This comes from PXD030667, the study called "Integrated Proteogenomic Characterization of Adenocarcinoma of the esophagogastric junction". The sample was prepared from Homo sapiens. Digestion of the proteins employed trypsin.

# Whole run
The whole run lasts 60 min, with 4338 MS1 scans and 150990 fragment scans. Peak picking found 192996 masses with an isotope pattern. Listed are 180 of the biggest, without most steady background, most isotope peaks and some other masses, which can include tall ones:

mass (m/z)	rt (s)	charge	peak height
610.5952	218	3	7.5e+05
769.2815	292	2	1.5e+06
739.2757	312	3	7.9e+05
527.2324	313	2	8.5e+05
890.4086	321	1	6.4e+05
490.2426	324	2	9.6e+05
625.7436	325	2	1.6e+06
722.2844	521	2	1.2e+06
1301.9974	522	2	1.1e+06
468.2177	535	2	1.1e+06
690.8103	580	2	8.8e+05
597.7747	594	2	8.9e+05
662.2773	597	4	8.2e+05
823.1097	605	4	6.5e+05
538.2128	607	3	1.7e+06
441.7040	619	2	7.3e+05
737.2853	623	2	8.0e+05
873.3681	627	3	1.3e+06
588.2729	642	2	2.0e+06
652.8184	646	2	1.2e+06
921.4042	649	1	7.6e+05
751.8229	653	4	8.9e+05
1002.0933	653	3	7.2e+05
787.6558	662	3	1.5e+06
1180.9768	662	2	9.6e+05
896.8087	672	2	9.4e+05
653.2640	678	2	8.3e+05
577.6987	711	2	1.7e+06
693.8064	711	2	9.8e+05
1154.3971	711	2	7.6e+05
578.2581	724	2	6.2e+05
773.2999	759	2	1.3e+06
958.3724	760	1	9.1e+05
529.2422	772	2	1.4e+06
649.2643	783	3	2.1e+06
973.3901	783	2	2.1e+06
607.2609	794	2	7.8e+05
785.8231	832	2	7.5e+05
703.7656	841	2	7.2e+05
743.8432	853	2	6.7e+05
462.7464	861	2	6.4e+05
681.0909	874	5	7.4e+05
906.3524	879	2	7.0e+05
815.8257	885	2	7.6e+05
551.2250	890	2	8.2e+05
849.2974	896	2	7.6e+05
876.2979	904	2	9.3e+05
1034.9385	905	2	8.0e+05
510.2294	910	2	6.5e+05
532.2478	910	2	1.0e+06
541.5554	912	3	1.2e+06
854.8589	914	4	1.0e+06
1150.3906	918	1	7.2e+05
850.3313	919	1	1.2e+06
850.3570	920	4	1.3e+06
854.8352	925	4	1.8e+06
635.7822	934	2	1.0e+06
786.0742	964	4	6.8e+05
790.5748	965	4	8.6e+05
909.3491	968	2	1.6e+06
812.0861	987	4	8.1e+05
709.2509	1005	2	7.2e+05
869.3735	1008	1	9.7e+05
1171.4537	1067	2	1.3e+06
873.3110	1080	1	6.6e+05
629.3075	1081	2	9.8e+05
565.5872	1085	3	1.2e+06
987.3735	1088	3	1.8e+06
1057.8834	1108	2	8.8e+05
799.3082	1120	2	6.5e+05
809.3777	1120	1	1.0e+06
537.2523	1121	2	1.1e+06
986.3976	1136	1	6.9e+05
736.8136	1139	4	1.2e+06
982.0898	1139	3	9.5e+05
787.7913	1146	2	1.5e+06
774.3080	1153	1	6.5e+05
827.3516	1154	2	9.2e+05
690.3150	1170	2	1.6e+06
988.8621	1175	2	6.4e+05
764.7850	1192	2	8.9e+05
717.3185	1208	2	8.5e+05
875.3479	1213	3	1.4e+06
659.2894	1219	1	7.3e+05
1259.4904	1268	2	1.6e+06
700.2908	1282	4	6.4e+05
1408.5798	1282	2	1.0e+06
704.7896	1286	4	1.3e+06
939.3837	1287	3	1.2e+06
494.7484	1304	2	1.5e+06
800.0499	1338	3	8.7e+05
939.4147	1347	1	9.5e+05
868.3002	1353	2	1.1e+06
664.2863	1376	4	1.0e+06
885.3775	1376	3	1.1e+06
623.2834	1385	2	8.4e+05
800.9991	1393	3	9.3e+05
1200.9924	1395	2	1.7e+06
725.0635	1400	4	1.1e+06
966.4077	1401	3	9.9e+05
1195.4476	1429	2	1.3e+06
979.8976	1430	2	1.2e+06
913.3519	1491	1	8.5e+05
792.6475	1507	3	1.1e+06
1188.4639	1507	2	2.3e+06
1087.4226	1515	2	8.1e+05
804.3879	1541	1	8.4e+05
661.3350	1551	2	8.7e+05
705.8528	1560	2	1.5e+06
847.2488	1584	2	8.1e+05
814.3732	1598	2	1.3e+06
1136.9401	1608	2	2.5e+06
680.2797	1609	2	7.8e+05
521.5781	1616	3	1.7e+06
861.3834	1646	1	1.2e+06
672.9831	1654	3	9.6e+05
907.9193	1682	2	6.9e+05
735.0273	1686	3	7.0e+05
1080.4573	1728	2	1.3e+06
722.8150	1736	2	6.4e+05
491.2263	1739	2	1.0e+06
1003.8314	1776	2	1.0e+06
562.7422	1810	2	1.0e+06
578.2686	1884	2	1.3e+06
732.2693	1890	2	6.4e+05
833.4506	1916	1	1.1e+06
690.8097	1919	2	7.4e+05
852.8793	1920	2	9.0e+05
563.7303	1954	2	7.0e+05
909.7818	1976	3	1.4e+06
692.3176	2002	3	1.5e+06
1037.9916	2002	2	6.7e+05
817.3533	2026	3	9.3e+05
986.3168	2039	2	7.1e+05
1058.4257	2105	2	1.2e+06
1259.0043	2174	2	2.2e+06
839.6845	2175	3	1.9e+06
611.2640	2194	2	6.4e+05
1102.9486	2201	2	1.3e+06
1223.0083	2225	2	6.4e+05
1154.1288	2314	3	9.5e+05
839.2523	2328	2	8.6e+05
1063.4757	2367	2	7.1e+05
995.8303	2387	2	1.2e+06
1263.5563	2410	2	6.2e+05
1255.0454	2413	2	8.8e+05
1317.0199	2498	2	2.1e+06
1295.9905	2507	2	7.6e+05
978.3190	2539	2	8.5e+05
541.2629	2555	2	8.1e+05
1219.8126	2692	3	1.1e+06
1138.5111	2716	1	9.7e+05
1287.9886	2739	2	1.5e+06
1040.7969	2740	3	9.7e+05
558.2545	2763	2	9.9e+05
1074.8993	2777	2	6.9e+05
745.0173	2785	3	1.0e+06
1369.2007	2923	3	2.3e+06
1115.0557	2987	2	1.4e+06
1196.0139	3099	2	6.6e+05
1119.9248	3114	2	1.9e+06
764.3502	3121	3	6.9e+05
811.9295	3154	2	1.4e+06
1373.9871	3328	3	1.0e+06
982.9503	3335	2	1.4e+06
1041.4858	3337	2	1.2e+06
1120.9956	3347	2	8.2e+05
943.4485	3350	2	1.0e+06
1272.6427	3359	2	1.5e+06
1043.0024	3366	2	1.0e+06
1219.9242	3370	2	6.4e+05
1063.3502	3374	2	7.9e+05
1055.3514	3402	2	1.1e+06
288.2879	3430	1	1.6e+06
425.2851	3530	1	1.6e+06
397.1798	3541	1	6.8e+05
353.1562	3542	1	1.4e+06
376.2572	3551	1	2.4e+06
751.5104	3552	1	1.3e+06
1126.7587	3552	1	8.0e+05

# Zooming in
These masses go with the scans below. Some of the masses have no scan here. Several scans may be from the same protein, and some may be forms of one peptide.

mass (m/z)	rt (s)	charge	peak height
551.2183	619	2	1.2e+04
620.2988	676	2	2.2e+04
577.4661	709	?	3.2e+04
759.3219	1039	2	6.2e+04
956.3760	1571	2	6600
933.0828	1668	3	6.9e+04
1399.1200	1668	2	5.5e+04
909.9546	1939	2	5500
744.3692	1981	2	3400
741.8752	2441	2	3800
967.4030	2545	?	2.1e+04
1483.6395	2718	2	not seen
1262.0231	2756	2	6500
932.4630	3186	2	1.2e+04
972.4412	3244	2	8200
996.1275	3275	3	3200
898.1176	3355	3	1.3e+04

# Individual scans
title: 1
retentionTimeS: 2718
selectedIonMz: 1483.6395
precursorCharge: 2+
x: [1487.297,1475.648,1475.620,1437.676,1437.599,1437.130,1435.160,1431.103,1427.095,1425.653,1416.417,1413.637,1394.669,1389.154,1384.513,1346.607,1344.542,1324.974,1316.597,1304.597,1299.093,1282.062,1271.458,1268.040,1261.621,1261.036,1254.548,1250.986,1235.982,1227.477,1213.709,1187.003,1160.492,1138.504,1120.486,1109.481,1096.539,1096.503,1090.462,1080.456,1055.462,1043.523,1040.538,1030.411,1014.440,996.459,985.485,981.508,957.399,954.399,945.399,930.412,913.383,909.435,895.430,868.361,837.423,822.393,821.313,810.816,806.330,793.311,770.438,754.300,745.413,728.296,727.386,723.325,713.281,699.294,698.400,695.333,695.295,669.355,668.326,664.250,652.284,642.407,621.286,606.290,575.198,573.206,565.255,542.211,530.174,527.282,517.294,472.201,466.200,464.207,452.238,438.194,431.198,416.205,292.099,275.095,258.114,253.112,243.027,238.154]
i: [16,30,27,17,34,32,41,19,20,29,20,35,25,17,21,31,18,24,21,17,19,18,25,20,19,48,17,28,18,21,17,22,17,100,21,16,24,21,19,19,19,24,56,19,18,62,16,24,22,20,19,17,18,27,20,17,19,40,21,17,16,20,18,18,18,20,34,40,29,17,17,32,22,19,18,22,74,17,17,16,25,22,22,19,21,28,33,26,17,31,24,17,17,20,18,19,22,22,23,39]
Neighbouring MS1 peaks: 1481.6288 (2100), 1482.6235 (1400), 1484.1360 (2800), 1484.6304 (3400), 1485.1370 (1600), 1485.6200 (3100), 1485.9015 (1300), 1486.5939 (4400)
Peptide call: DISKTSLDNYS[Phospho]DTTSYVSSVASTSSDR
Confidence: very weak
Lower-ranked matches: DISKTSLDNYSDTTS[Phospho]YVSSVASTSSDR [very weak]; DIS[Phospho]KTSLDNYSDTTSYVSSVASTSSDR [very weak]; DISKTSLDNYSDT[Phospho]TSYVSSVASTSSDR [very weak]
Peak labels (first sequence):
| m/z | ion |
|---|---|
| 464.207 | y4+ |
| 527.282 | b5-H2O+ |
| 565.255 | y5+ |
| 652.284 | y6+ |
| 723.325 | y7+ |
| 727.386 | b7-H2O+ |
| 745.413 | b7+ |
| 822.393 | y8+ |
| 909.435 | y9+ |
| 996.459 | y10+ |

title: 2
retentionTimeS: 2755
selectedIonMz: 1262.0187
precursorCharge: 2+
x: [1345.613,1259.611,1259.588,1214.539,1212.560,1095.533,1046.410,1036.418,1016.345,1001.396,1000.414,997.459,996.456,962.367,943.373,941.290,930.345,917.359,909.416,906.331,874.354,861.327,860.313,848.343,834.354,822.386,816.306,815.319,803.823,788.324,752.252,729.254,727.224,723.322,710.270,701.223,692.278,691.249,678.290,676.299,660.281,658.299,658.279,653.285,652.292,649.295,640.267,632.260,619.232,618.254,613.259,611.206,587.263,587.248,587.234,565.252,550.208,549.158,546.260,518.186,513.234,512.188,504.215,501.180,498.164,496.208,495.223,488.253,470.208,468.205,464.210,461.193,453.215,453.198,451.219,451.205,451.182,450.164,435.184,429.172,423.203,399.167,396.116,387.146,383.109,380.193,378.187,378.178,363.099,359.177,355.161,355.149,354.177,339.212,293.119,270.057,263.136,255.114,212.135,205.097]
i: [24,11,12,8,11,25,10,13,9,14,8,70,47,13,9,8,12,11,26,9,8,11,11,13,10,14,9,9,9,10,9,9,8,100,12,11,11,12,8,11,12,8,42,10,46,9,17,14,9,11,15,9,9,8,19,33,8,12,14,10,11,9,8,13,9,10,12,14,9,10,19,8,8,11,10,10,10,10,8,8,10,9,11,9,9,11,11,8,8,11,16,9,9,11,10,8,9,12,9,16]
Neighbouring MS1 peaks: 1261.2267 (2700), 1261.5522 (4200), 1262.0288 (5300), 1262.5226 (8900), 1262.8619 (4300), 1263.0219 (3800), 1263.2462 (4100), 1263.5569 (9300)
Peptide call: TS[Phospho]LDNYSDTTSYVSSVASTSSDR
Confidence: weak
Lower-ranked matches: T[Phospho]SLDNYSDTTSYVSSVASTSSDR [very weak]; TSLDNYS[Phospho]DTTSYVSSVASTSSDR [very weak]
Peak labels (first sequence):
| m/z | ion |
|---|---|
| 396.116 | S[Phospho]LD internal |
| 451.219 | TSYV internal |
| 453.198 | TTSY internal |
| 464.210 | y4+ |
| 513.234 | b5-H3PO4+ |
| 565.252 | y5+ |
| 611.206 | b5+ |
| 652.292 | y6+ |
| 676.299 | b6-H3PO4+ |
| 723.322 | y7+ |
| 822.386 | y8+ |
| 909.416 | y9+ |
| 996.456 | y10+ |
| 1095.533 | y11+ |
| 1345.613 | y13+ |

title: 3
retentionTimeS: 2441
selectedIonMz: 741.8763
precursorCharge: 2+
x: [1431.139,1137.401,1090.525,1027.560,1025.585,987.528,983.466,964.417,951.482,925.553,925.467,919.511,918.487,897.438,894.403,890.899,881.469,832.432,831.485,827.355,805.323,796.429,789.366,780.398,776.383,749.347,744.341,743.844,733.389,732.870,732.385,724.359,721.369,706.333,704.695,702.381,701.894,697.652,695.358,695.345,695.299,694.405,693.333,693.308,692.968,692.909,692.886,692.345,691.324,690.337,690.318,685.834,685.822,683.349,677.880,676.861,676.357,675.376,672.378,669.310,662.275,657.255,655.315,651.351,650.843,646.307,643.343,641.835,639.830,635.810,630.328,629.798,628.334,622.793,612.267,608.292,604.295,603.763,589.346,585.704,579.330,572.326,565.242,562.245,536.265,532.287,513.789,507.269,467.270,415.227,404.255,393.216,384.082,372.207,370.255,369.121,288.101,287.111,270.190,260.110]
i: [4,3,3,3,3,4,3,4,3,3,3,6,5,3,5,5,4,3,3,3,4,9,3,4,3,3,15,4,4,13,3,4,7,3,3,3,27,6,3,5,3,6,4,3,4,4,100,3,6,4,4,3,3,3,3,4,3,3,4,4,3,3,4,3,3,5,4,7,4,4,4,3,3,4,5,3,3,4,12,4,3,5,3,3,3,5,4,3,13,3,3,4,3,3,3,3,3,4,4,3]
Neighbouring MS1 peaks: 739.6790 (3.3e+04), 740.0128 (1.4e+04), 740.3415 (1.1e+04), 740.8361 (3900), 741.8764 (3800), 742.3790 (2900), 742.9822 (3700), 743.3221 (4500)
Peptide call: LRQS[Phospho]SLEPVAFR
Confidence: very strong
Peak labels:
| m/z | ion |
|---|---|
| 270.190 | b2+ |
| 370.255 | a3+ |
| 393.216 | y3+ |
| 467.270 | b4-H3PO4+ |
| 532.287 | b10-H3PO4++ |
| 565.242 | b4+ |
| 572.326 | y5-NH3+ |
| 589.346 | y5+ |
| 646.307 | b11-NH3++ |
| 692.886 | precursor-H3PO4++ |
| 732.870 | precursor-H2O++ |
| 796.429 | b7-H3PO4+ |
| 831.485 | y7+ |
| 894.403 | b7+ |
| 918.487 | y8+ |
| 987.528 | y9-H3PO4+ |
| 1090.525 | b9+ |

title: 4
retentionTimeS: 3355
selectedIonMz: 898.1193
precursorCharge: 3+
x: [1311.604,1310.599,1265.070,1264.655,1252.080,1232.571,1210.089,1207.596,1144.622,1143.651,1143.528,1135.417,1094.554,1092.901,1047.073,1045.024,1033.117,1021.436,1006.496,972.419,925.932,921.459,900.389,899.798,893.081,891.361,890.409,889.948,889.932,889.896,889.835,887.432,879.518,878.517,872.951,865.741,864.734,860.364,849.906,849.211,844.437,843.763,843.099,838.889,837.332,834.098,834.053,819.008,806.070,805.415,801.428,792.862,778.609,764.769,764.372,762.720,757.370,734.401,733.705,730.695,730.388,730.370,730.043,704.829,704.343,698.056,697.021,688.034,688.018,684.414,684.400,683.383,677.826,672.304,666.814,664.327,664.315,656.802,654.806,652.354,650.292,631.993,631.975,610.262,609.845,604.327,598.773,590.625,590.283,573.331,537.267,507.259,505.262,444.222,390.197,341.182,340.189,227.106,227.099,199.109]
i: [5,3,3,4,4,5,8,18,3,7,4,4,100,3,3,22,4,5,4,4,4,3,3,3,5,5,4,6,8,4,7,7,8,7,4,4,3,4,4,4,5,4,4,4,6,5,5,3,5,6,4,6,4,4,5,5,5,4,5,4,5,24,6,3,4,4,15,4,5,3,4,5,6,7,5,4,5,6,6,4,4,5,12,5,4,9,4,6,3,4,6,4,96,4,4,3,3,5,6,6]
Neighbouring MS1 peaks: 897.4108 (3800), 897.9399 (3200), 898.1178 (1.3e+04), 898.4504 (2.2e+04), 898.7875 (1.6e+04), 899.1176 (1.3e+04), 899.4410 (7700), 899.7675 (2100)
Peptide call: no confident match

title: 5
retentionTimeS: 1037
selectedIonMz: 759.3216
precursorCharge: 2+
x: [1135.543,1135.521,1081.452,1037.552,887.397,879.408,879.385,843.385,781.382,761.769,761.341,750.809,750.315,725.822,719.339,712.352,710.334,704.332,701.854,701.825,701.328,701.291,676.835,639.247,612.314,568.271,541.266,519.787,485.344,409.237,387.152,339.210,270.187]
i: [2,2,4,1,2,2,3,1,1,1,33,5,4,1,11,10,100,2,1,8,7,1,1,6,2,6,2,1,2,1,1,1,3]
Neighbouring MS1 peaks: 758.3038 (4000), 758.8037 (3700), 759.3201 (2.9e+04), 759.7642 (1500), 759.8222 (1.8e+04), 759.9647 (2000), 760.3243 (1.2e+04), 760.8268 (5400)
Peptide call: RLS[Phospho]SDC[Carbamidomethyl]SVTQER
Confidence: strong
Lower-ranked matches: RLSS[Phospho]DC[Carbamidomethyl]SVTQER [very weak]
Peak labels (first sequence):
| m/z | ion |
|---|---|
| 339.210 | b3-H3PO4+ |
| 541.266 | b5-H3PO4+ |
| 639.247 | b5+ |
| 701.291 | b6-H3PO4+ |
| 710.334 | precursor-H3PO4++ |
| 750.315 | precursor-H2O++ |
| 750.809 | precursor-NH3++ |
| 879.408 | y7+ |
| 887.397 | b8-H3PO4+ |
| 1081.452 | y9+ |

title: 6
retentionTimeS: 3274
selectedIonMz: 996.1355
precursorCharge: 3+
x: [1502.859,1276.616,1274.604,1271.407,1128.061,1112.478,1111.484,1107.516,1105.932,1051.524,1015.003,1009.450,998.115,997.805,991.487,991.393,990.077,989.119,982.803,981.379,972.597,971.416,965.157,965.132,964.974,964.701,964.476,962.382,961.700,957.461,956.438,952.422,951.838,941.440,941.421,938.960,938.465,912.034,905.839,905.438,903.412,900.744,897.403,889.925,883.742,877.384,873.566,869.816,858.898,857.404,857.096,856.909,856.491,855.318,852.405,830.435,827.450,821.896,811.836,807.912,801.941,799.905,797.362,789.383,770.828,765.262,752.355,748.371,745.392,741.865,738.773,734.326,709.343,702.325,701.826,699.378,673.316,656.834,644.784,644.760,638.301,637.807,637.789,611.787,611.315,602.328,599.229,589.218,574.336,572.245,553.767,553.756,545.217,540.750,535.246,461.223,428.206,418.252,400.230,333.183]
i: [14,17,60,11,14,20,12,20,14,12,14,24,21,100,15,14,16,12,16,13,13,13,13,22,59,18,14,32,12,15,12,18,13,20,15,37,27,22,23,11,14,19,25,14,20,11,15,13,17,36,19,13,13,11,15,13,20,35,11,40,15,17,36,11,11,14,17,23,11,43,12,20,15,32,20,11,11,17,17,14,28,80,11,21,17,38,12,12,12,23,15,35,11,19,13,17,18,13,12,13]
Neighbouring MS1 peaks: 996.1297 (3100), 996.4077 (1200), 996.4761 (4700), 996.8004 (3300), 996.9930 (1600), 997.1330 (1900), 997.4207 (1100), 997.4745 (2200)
Peptide call: ADQPPS[Phospho]PLPQPPPPAAAPAPGFAC[Carbamidomethyl]LPC[Carbamidomethyl]GK
Confidence: strong
Peak labels:
| m/z | ion |
|---|---|
| 461.223 | y4+ |
| 553.756 | y10++ |
| 637.807 | y12++ |
| 673.316 | y13++ |
| 734.326 | y6+ |
| 889.925 | y18++ |
| 938.465 | y19++ |
| 938.960 | y19++ M+1 |
| 952.422 | y8+ |
| 1009.450 | y9+ |
| 1111.484 | b10+ |
| 1274.604 | y12+ |

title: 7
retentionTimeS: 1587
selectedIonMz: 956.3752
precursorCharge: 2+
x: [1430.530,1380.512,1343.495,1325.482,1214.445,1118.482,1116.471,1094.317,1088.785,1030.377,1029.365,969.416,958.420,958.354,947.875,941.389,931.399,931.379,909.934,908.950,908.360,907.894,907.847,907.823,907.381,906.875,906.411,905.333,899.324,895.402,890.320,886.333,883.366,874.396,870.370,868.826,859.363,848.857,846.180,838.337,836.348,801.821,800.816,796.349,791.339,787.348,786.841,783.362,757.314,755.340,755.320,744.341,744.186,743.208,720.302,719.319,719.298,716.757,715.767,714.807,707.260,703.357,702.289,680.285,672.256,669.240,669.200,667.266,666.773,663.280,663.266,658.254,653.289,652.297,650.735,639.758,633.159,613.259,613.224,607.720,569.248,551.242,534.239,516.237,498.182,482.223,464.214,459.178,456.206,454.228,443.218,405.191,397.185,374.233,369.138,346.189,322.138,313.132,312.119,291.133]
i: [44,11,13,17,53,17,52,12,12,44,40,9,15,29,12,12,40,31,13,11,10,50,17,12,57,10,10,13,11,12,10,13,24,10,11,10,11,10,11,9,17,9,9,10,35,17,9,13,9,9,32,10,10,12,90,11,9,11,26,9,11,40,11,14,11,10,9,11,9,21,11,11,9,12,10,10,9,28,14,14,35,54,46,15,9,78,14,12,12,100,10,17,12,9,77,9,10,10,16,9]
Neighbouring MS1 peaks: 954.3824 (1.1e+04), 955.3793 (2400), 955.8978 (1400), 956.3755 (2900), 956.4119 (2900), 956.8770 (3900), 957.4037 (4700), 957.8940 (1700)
Peptide call: [Gln->pyro-Glu]-QEAGISEGQGT[Phospho]AGEEEEK
Confidence: very strong
Peak labels:
| m/z | ion |
|---|---|
| 312.119 | b3+ |
| 369.138 | b4+ |
| 405.191 | y3+ |
| 454.228 | a5+ |
| 464.214 | b5-H2O+ |
| 482.223 | b5+ |
| 516.237 | y4-H2O+ |
| 534.239 | y4+ |
| 551.242 | b6-H2O+ |
| 569.248 | b6+ |
| 663.280 | y5+ |
| 666.773 | y13-H3PO4++ |
| 672.256 | y12++ |
| 680.285 | b7-H2O+ |
| 702.289 | y6-H2O+ |
| 707.260 | y13-NH3++ |
| 715.767 | y13++ |
| 720.302 | y6+ |
| 755.320 | b8+ |
| 787.348 | y16-H3PO4++ |
| 791.339 | y7+ |
| 800.816 | y15++ |
| 836.348 | y16++ |
| 883.366 | b9+ |
| 907.381 | precursor-H3PO4++ |
| 931.399 | y9-H3PO4+ |
| 947.875 | precursor-NH3++ |
| 1029.365 | y9+ |
| 1030.377 | y9+ M+1 |
| 1116.471 | y11-H3PO4+ |
| 1214.445 | y11+ |
| 1325.482 | y12-H2O+ |
| 1343.495 | y12+ |
| 1430.530 | y13+ |

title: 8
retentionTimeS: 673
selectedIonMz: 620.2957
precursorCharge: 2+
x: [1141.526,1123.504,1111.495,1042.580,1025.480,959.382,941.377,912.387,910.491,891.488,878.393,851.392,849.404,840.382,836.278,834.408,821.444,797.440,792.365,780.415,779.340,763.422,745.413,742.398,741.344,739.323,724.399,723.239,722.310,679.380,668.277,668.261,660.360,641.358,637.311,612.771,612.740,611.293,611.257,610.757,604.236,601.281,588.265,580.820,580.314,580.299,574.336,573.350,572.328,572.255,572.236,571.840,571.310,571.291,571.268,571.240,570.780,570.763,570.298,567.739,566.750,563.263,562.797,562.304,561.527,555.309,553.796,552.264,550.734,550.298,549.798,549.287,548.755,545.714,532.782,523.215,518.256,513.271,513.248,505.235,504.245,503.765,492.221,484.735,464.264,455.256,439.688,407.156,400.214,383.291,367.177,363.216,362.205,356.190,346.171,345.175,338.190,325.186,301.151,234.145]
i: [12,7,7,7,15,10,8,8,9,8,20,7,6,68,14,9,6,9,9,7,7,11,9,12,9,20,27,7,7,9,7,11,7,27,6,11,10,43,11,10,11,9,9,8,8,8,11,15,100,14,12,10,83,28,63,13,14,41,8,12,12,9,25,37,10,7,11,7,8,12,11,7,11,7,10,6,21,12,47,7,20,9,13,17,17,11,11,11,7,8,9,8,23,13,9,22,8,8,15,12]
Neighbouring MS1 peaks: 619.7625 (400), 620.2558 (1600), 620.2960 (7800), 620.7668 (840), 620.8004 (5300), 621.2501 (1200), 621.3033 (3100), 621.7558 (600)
Peptide call: VDGKTS[Phospho]PIQSK
Confidence: strong
Peak labels:
| m/z | ion |
|---|---|
| 234.145 | y2+ |
| 345.175 | y3-NH3+ |
| 362.205 | y3+ |
| 400.214 | b4+ |
| 464.264 | y9-H3PO4++ |
| 484.735 | y8++ |
| 504.245 | y9-H2O++ |
| 513.248 | y9++ |
| 555.309 | y5-NH3+ |
| 570.298 | b6-H3PO4+ |
| 570.763 | y10++ |
| 571.310 | precursor-H3PO4++ |
| 572.328 | y5+ |
| 611.293 | precursor-H2O++ |
| 641.358 | y6-H3PO4+ |
| 668.261 | b6+ |
| 722.310 | y6-NH3+ |
| 739.323 | y6+ |
| 742.398 | y7-H3PO4+ |
| 780.415 | b8-H3PO4+ |
| 840.382 | y7+ |
| 878.393 | b8+ |
| 1025.480 | y9+ |
| 1123.504 | y10-NH3+ |

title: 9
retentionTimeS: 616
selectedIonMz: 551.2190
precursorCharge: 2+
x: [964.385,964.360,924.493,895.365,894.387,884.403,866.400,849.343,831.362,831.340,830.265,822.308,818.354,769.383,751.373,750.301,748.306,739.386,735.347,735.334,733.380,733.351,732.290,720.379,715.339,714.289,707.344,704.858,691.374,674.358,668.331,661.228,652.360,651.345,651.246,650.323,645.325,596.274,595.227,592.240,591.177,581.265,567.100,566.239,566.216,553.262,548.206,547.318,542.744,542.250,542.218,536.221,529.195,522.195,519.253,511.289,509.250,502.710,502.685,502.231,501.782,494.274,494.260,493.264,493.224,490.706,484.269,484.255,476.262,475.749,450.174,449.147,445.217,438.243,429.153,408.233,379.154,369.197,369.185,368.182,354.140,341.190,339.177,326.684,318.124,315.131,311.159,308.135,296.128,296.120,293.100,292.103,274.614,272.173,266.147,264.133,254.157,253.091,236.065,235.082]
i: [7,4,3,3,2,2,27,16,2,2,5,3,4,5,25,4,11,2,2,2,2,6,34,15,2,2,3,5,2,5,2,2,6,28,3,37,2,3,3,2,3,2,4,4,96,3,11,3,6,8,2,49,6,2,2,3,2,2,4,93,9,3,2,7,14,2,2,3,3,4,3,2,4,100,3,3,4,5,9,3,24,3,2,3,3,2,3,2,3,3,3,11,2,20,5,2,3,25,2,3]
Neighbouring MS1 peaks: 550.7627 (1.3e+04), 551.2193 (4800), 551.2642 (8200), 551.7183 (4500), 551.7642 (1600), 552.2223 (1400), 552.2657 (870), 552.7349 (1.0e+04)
Peptide call: HDTPDPS[Phospho]PR
Confidence: very strong
Peak labels:
| m/z | ion |
|---|---|
| 235.082 | b2-H2O+ |
| 253.091 | b2+ |
| 272.173 | y2+ |
| 274.614 | b5-H2O++ |
| 341.190 | y3-H3PO4+ |
| 354.140 | b3+ |
| 438.243 | y4-H3PO4+ |
| 502.231 | precursor-H3PO4++ |
| 536.221 | y4+ |
| 542.218 | precursor-H2O++ |
| 548.206 | b5-H2O+ |
| 553.262 | y5-H3PO4+ |
| 566.216 | b5+ |
| 650.323 | y6-H3PO4+ |
| 651.246 | y5+ |
| 732.290 | b7-H3PO4+ |
| 748.306 | y6+ |
| 751.373 | y7-H3PO4+ |
| 830.265 | b7+ |
| 831.340 | y7-H2O+ |
| 849.343 | y7+ |
| 866.400 | y8-H3PO4+ |
| 964.385 | y8+ |

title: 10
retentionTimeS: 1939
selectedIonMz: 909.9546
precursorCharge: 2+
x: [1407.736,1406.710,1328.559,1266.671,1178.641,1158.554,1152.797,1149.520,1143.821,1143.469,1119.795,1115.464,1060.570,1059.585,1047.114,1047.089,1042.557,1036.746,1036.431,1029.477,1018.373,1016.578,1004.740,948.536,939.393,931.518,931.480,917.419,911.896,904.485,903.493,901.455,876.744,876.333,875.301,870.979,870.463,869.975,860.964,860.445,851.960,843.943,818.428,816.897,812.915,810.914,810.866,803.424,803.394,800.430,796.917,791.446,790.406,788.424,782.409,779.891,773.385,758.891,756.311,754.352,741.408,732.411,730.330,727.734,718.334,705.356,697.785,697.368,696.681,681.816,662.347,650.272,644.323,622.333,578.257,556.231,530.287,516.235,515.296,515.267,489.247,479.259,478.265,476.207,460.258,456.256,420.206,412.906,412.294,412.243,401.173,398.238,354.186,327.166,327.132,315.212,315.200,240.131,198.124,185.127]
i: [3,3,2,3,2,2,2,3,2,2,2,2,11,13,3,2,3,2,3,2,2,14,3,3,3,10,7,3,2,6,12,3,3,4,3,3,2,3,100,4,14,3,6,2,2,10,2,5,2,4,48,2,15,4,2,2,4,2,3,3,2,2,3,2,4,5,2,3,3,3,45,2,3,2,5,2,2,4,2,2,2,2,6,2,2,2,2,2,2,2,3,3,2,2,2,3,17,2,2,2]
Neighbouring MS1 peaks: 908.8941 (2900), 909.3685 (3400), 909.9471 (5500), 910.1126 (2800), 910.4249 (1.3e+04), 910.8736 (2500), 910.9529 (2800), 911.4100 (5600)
Peptide call: no reliable match

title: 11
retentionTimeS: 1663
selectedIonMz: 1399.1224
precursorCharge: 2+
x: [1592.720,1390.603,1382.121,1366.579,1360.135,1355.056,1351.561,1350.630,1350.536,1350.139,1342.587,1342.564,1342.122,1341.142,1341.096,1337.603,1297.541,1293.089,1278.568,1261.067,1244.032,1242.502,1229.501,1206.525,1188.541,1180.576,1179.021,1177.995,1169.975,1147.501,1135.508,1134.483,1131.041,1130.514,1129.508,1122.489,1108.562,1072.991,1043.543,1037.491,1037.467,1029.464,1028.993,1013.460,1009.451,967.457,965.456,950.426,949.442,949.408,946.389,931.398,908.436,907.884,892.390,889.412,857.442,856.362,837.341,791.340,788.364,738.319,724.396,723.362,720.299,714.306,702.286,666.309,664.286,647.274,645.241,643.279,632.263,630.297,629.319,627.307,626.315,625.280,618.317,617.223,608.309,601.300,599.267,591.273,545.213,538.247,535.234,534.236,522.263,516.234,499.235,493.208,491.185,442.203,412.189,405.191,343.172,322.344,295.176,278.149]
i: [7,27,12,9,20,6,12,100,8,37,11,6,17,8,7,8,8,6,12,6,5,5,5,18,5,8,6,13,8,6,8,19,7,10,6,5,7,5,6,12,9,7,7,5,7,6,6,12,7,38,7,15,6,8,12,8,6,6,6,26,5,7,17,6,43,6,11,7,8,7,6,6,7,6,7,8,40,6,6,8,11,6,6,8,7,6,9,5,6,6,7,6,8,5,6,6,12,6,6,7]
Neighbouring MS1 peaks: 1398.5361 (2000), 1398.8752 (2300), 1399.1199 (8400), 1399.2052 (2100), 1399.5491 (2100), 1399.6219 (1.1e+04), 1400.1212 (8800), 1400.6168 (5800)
Relative to scan 7, this peptide measures about 885.49 Da heavier. The peaks in common include that scan's y3+, y4+, y6+ and y7+.
Peptide call: LTVENS[Phospho]PKQEAGISEGQGTAGEEEEK
Confidence: strong
Peak labels:
| m/z | ion |
|---|---|
| 405.191 | y3+ |
| 516.234 | y4-H2O+ |
| 534.236 | y4+ |
| 626.315 | b6-H3PO4+ |
| 702.286 | y6-H2O+ |
| 720.299 | y6+ |
| 723.362 | b7-H3PO4+ |
| 791.340 | y7+ |
| 892.390 | y8+ |
| 931.398 | y9-H2O+ |
| 949.408 | y9+ |
| 949.442 | b8+ |
| 1037.491 | y20++ |
| 1108.562 | b10-H3PO4+ |
| 1134.483 | y11+ |
| 1177.995 | y22++ |
| 1188.541 | b10-H2O+ |
| 1206.525 | b10+ |
| 1242.502 | y23++ |
| 1342.587 | y25++ |
| 1350.139 | precursor-H3PO4++ |
| 1350.536 | y13+ |
| 1350.630 | precursor-H3PO4++ M+1 |
| 1390.603 | precursor-NH3++ |

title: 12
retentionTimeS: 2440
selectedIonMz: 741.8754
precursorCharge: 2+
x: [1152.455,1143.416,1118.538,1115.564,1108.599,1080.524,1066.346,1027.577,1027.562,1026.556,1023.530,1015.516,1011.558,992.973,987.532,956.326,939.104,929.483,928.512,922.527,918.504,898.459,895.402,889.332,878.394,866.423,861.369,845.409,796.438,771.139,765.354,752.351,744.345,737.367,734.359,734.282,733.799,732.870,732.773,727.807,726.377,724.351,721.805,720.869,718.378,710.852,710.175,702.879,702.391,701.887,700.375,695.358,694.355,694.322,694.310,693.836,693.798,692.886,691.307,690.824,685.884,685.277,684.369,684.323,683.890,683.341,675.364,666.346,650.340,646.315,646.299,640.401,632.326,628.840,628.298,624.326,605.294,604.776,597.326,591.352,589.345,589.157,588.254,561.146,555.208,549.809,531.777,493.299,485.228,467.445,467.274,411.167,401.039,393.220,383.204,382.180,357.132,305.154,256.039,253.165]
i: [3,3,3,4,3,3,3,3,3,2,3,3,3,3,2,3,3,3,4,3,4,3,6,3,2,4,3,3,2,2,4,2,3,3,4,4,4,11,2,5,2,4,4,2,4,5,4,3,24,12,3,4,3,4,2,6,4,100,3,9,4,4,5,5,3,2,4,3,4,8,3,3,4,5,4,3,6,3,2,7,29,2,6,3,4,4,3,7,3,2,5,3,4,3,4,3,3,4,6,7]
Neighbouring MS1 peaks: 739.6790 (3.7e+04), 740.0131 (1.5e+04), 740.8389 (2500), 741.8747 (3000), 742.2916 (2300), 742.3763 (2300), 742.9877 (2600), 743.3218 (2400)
Same precursor as scan 3 and at about the same time. Recurring here: that scan's y3+, y5+ and y8+.
Peptide call: LRQS[Phospho]SLEPVAFR
Confidence: strong
Lower-ranked matches: LRQSS[Phospho]LEPVAFR [very weak]
Peak labels (first sequence):
| m/z | ion |
|---|---|
| 253.165 | b2-NH3+ |
| 305.154 | y2-NH3+ |
| 393.220 | y3+ |
| 467.274 | b4-H3PO4+ |
| 589.345 | y5+ |
| 646.299 | b11-NH3++ |
| 692.886 | precursor-H3PO4++ |
| 700.375 | y6-H2O+ |
| 718.378 | y6+ |
| 732.870 | precursor-H2O++ |
| 765.354 | b6+ |
| 918.504 | y8+ |
| 1115.564 | y10-H3PO4+ |

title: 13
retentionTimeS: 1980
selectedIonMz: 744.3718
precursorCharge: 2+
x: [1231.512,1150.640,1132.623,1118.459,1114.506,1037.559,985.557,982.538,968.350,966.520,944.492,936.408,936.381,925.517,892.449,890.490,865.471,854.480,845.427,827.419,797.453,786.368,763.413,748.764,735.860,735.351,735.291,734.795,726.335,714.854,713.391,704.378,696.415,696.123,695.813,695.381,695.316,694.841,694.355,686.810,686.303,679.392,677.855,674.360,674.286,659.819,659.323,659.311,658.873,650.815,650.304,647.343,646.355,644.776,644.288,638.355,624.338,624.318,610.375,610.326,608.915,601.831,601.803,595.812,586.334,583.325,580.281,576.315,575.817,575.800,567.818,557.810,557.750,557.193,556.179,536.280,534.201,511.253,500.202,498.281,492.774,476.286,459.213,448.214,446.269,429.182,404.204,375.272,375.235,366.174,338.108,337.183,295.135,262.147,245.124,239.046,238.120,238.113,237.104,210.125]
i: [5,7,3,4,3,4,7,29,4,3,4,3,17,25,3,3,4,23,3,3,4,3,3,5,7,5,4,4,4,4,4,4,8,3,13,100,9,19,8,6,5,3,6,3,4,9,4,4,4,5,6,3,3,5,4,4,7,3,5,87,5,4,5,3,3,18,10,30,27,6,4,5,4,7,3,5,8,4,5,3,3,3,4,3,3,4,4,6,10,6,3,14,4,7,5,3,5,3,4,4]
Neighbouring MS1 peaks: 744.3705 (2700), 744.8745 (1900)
Peptide call: VAS[Phospho]PAGAGTLHALSR
Confidence: very strong
Peak labels:
| m/z | ion |
|---|---|
| 245.124 | y2-NH3+ |
| 262.147 | y2+ |
| 337.183 | b4-H3PO4+ |
| 338.108 | b3+ |
| 375.235 | y3+ |
| 446.269 | y4+ |
| 536.280 | b7-H3PO4+ |
| 575.817 | y12++ |
| 576.315 | y12++ M+1 |
| 583.325 | y5+ |
| 610.326 | y13-H3PO4++ |
| 650.304 | y13-H2O++ |
| 650.815 | y13-NH3++ |
| 659.323 | y13++ |
| 679.392 | y6-NH3+ |
| 694.355 | b9-H3PO4+ |
| 694.841 | y14++ |
| 695.381 | precursor-H3PO4++ |
| 696.415 | y6+ |
| 735.860 | precursor-NH3++ |
| 797.453 | y7+ |
| 854.480 | y8+ |
| 925.517 | y9+ |
| 944.492 | b11-H3PO4+ |
| 982.538 | y10+ |
| 1132.623 | y12-H2O+ |
| 1150.640 | y12+ |

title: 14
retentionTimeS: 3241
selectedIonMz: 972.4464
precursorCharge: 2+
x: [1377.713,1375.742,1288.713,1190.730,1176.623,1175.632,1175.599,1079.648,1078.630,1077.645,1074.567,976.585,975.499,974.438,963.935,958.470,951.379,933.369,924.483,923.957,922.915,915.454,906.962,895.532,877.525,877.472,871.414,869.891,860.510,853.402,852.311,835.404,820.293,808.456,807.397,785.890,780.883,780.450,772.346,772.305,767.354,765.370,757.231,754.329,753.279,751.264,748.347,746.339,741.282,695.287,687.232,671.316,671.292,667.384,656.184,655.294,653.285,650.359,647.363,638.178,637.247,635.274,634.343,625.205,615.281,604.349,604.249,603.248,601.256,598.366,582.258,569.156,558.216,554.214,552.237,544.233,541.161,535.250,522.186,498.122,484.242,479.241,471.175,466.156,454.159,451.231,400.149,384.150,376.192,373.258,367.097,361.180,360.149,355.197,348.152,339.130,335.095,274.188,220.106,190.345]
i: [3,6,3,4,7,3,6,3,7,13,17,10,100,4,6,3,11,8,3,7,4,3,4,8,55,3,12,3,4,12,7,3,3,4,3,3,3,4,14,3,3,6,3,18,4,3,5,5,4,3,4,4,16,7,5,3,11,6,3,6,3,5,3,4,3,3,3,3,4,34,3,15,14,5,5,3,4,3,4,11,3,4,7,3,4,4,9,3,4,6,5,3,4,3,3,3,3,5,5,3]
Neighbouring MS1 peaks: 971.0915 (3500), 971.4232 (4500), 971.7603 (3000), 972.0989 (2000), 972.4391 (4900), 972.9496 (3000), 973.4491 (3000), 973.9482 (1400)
Peptide call: S[Phospho]DSQASLTVPLS[Phospho]PQVVR
Confidence: strong
Peak labels:
| m/z | ion |
|---|---|
| 274.188 | y2+ |
| 373.258 | y3+ |
| 400.149 | b4-H3PO4+ |
| 471.175 | b5-H3PO4+ |
| 479.241 | y8-H2O++ |
| 498.122 | b4+ |
| 541.161 | a5+ |
| 558.216 | b6-H3PO4+ |
| 569.156 | b5+ |
| 598.366 | y5+ |
| 638.178 | b6-H2O+ |
| 656.184 | b6+ |
| 667.384 | y6-H3PO4+ |
| 671.292 | b7-H3PO4+ |
| 748.347 | y6-NH3+ |
| 751.264 | b7-H2O+ |
| 765.370 | y6+ |
| 772.346 | b8-H3PO4+ |
| 852.311 | b8-H2O+ |
| 871.414 | b9-H3PO4+ |
| 877.525 | y8-H3PO4+ |
| 951.379 | b9-H2O+ |
| 958.470 | y8-NH3+ |
| 963.935 | precursor-NH3++ |
| 975.499 | y8+ |
| 976.585 | y9-H3PO4+ |
| 1074.567 | y9+ |
| 1077.645 | y10-H3PO4+ |
| 1175.632 | y10+ |
| 1190.730 | y11-H3PO4+ |
| 1288.713 | y11+ |
| 1375.742 | y12+ |

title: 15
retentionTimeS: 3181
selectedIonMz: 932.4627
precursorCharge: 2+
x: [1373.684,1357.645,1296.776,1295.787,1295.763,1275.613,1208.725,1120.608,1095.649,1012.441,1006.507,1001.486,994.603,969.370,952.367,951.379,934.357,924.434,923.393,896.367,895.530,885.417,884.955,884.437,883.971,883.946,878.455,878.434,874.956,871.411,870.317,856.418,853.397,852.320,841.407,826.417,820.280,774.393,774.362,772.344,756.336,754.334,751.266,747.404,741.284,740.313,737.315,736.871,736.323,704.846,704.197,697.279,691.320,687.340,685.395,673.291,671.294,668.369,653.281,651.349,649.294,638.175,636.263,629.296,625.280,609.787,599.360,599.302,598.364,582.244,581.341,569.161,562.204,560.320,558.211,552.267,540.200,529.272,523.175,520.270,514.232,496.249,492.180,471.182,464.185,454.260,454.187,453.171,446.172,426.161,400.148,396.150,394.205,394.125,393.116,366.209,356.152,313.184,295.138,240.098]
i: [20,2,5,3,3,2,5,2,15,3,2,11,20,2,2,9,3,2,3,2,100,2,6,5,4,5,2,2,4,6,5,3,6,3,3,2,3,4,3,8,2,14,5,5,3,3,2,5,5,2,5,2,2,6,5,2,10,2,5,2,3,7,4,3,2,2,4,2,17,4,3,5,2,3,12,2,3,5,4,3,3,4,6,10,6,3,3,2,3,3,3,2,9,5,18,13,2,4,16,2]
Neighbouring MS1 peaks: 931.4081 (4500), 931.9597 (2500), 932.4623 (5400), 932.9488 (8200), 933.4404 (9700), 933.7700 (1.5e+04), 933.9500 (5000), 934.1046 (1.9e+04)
Relative to scan 14, the neutral mass is about 79.97 Da lighter. Recurring here: scan 14's b5+ and y5+. Shifted by that mass: that scan's y6+ to 685.395, y8+ to 895.530, y9+ to 994.603, y10+ to 1095.649, y11+ to 1208.725.
Peptide call: S[Phospho]DSQASLTVPLSPQVVR
Confidence: moderate
Lower-ranked matches: SDS[Phospho]QASLTVPLSPQVVR [very weak]
Peak labels (first sequence):
| m/z | ion |
|---|---|
| 400.148 | b4-H3PO4+ |
| 471.182 | b5-H3PO4+ |
| 558.211 | b6-H3PO4+ |
| 569.161 | b5+ |
| 581.341 | y5-NH3+ |
| 598.364 | y5+ |
| 638.175 | b6-H2O+ |
| 668.369 | y6-NH3+ |
| 671.294 | b7-H3PO4+ |
| 685.395 | y6+ |
| 751.266 | b7-H2O+ |
| 772.344 | b8-H3PO4+ |
| 852.320 | b8-H2O+ |
| 870.317 | b8+ |
| 871.411 | b9-H3PO4+ |
| 895.530 | y8+ |
| 951.379 | b9-H2O+ |
| 952.367 | b9-NH3+ |
| 994.603 | y9+ |
| 1095.649 | y10+ |
| 1208.725 | y11+ |
| 1295.763 | y12+ |
| 1296.776 | y12+ M+1 |

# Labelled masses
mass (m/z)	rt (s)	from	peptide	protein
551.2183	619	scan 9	HDTPDPS[Phospho]PR	BUD13
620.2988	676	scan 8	VDGKTS[Phospho]PIQSK	GAS2
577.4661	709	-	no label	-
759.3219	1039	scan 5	RLS[Phospho]SDC[Carbamidomethyl]SVTQER (site uncertain)	NEK4
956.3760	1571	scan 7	[Gln->pyro-Glu]-QEAGISEGQGT[Phospho]AGEEEEK	DENR
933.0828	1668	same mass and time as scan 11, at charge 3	LTVENS[Phospho]PKQEAGISEGQGTAGEEEEK	DENR
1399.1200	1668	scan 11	LTVENS[Phospho]PKQEAGISEGQGTAGEEEEK	DENR
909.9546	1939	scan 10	no label	-
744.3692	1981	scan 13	VAS[Phospho]PAGAGTLHALSR	SMCR8
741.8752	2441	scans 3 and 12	LRQS[Phospho]SLEPVAFR	CORO7 (or a close relative)
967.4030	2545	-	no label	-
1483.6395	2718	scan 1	DISKTSLDNYS[Phospho]DTTSYVSSVASTSSDR (only a guess)	SMCR8, if the peptide is right
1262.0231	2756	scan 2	TS[Phospho]LDNYSDTTSYVSSVASTSSDR (site uncertain)	SMCR8
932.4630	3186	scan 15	S[Phospho]DSQASLTVPLSPQVVR (site uncertain)	SMCR8
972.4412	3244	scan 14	S[Phospho]DSQASLTVPLS[Phospho]PQVVR	SMCR8
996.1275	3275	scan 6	ADQPPS[Phospho]PLPQPPPPAAAPAPGFAC[Carbamidomethyl]LPC[Carbamidomethyl]GK	ZNF628
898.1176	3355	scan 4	no label	-

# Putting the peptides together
- Scans 2, 13, 14 and 15: 3 peptides of Guanine nucleotide exchange protein SMCR8 (SMCR8, Q8TEV9). These scans cover residues 487-503, 666-688 and 788-802 of its 937 residues. Scan 1 may belong here too.
- Scans 7 and 11: 2 peptides of Density-regulated protein (DENR, O43583). These scans cover residues 68-93 of its 198 residues.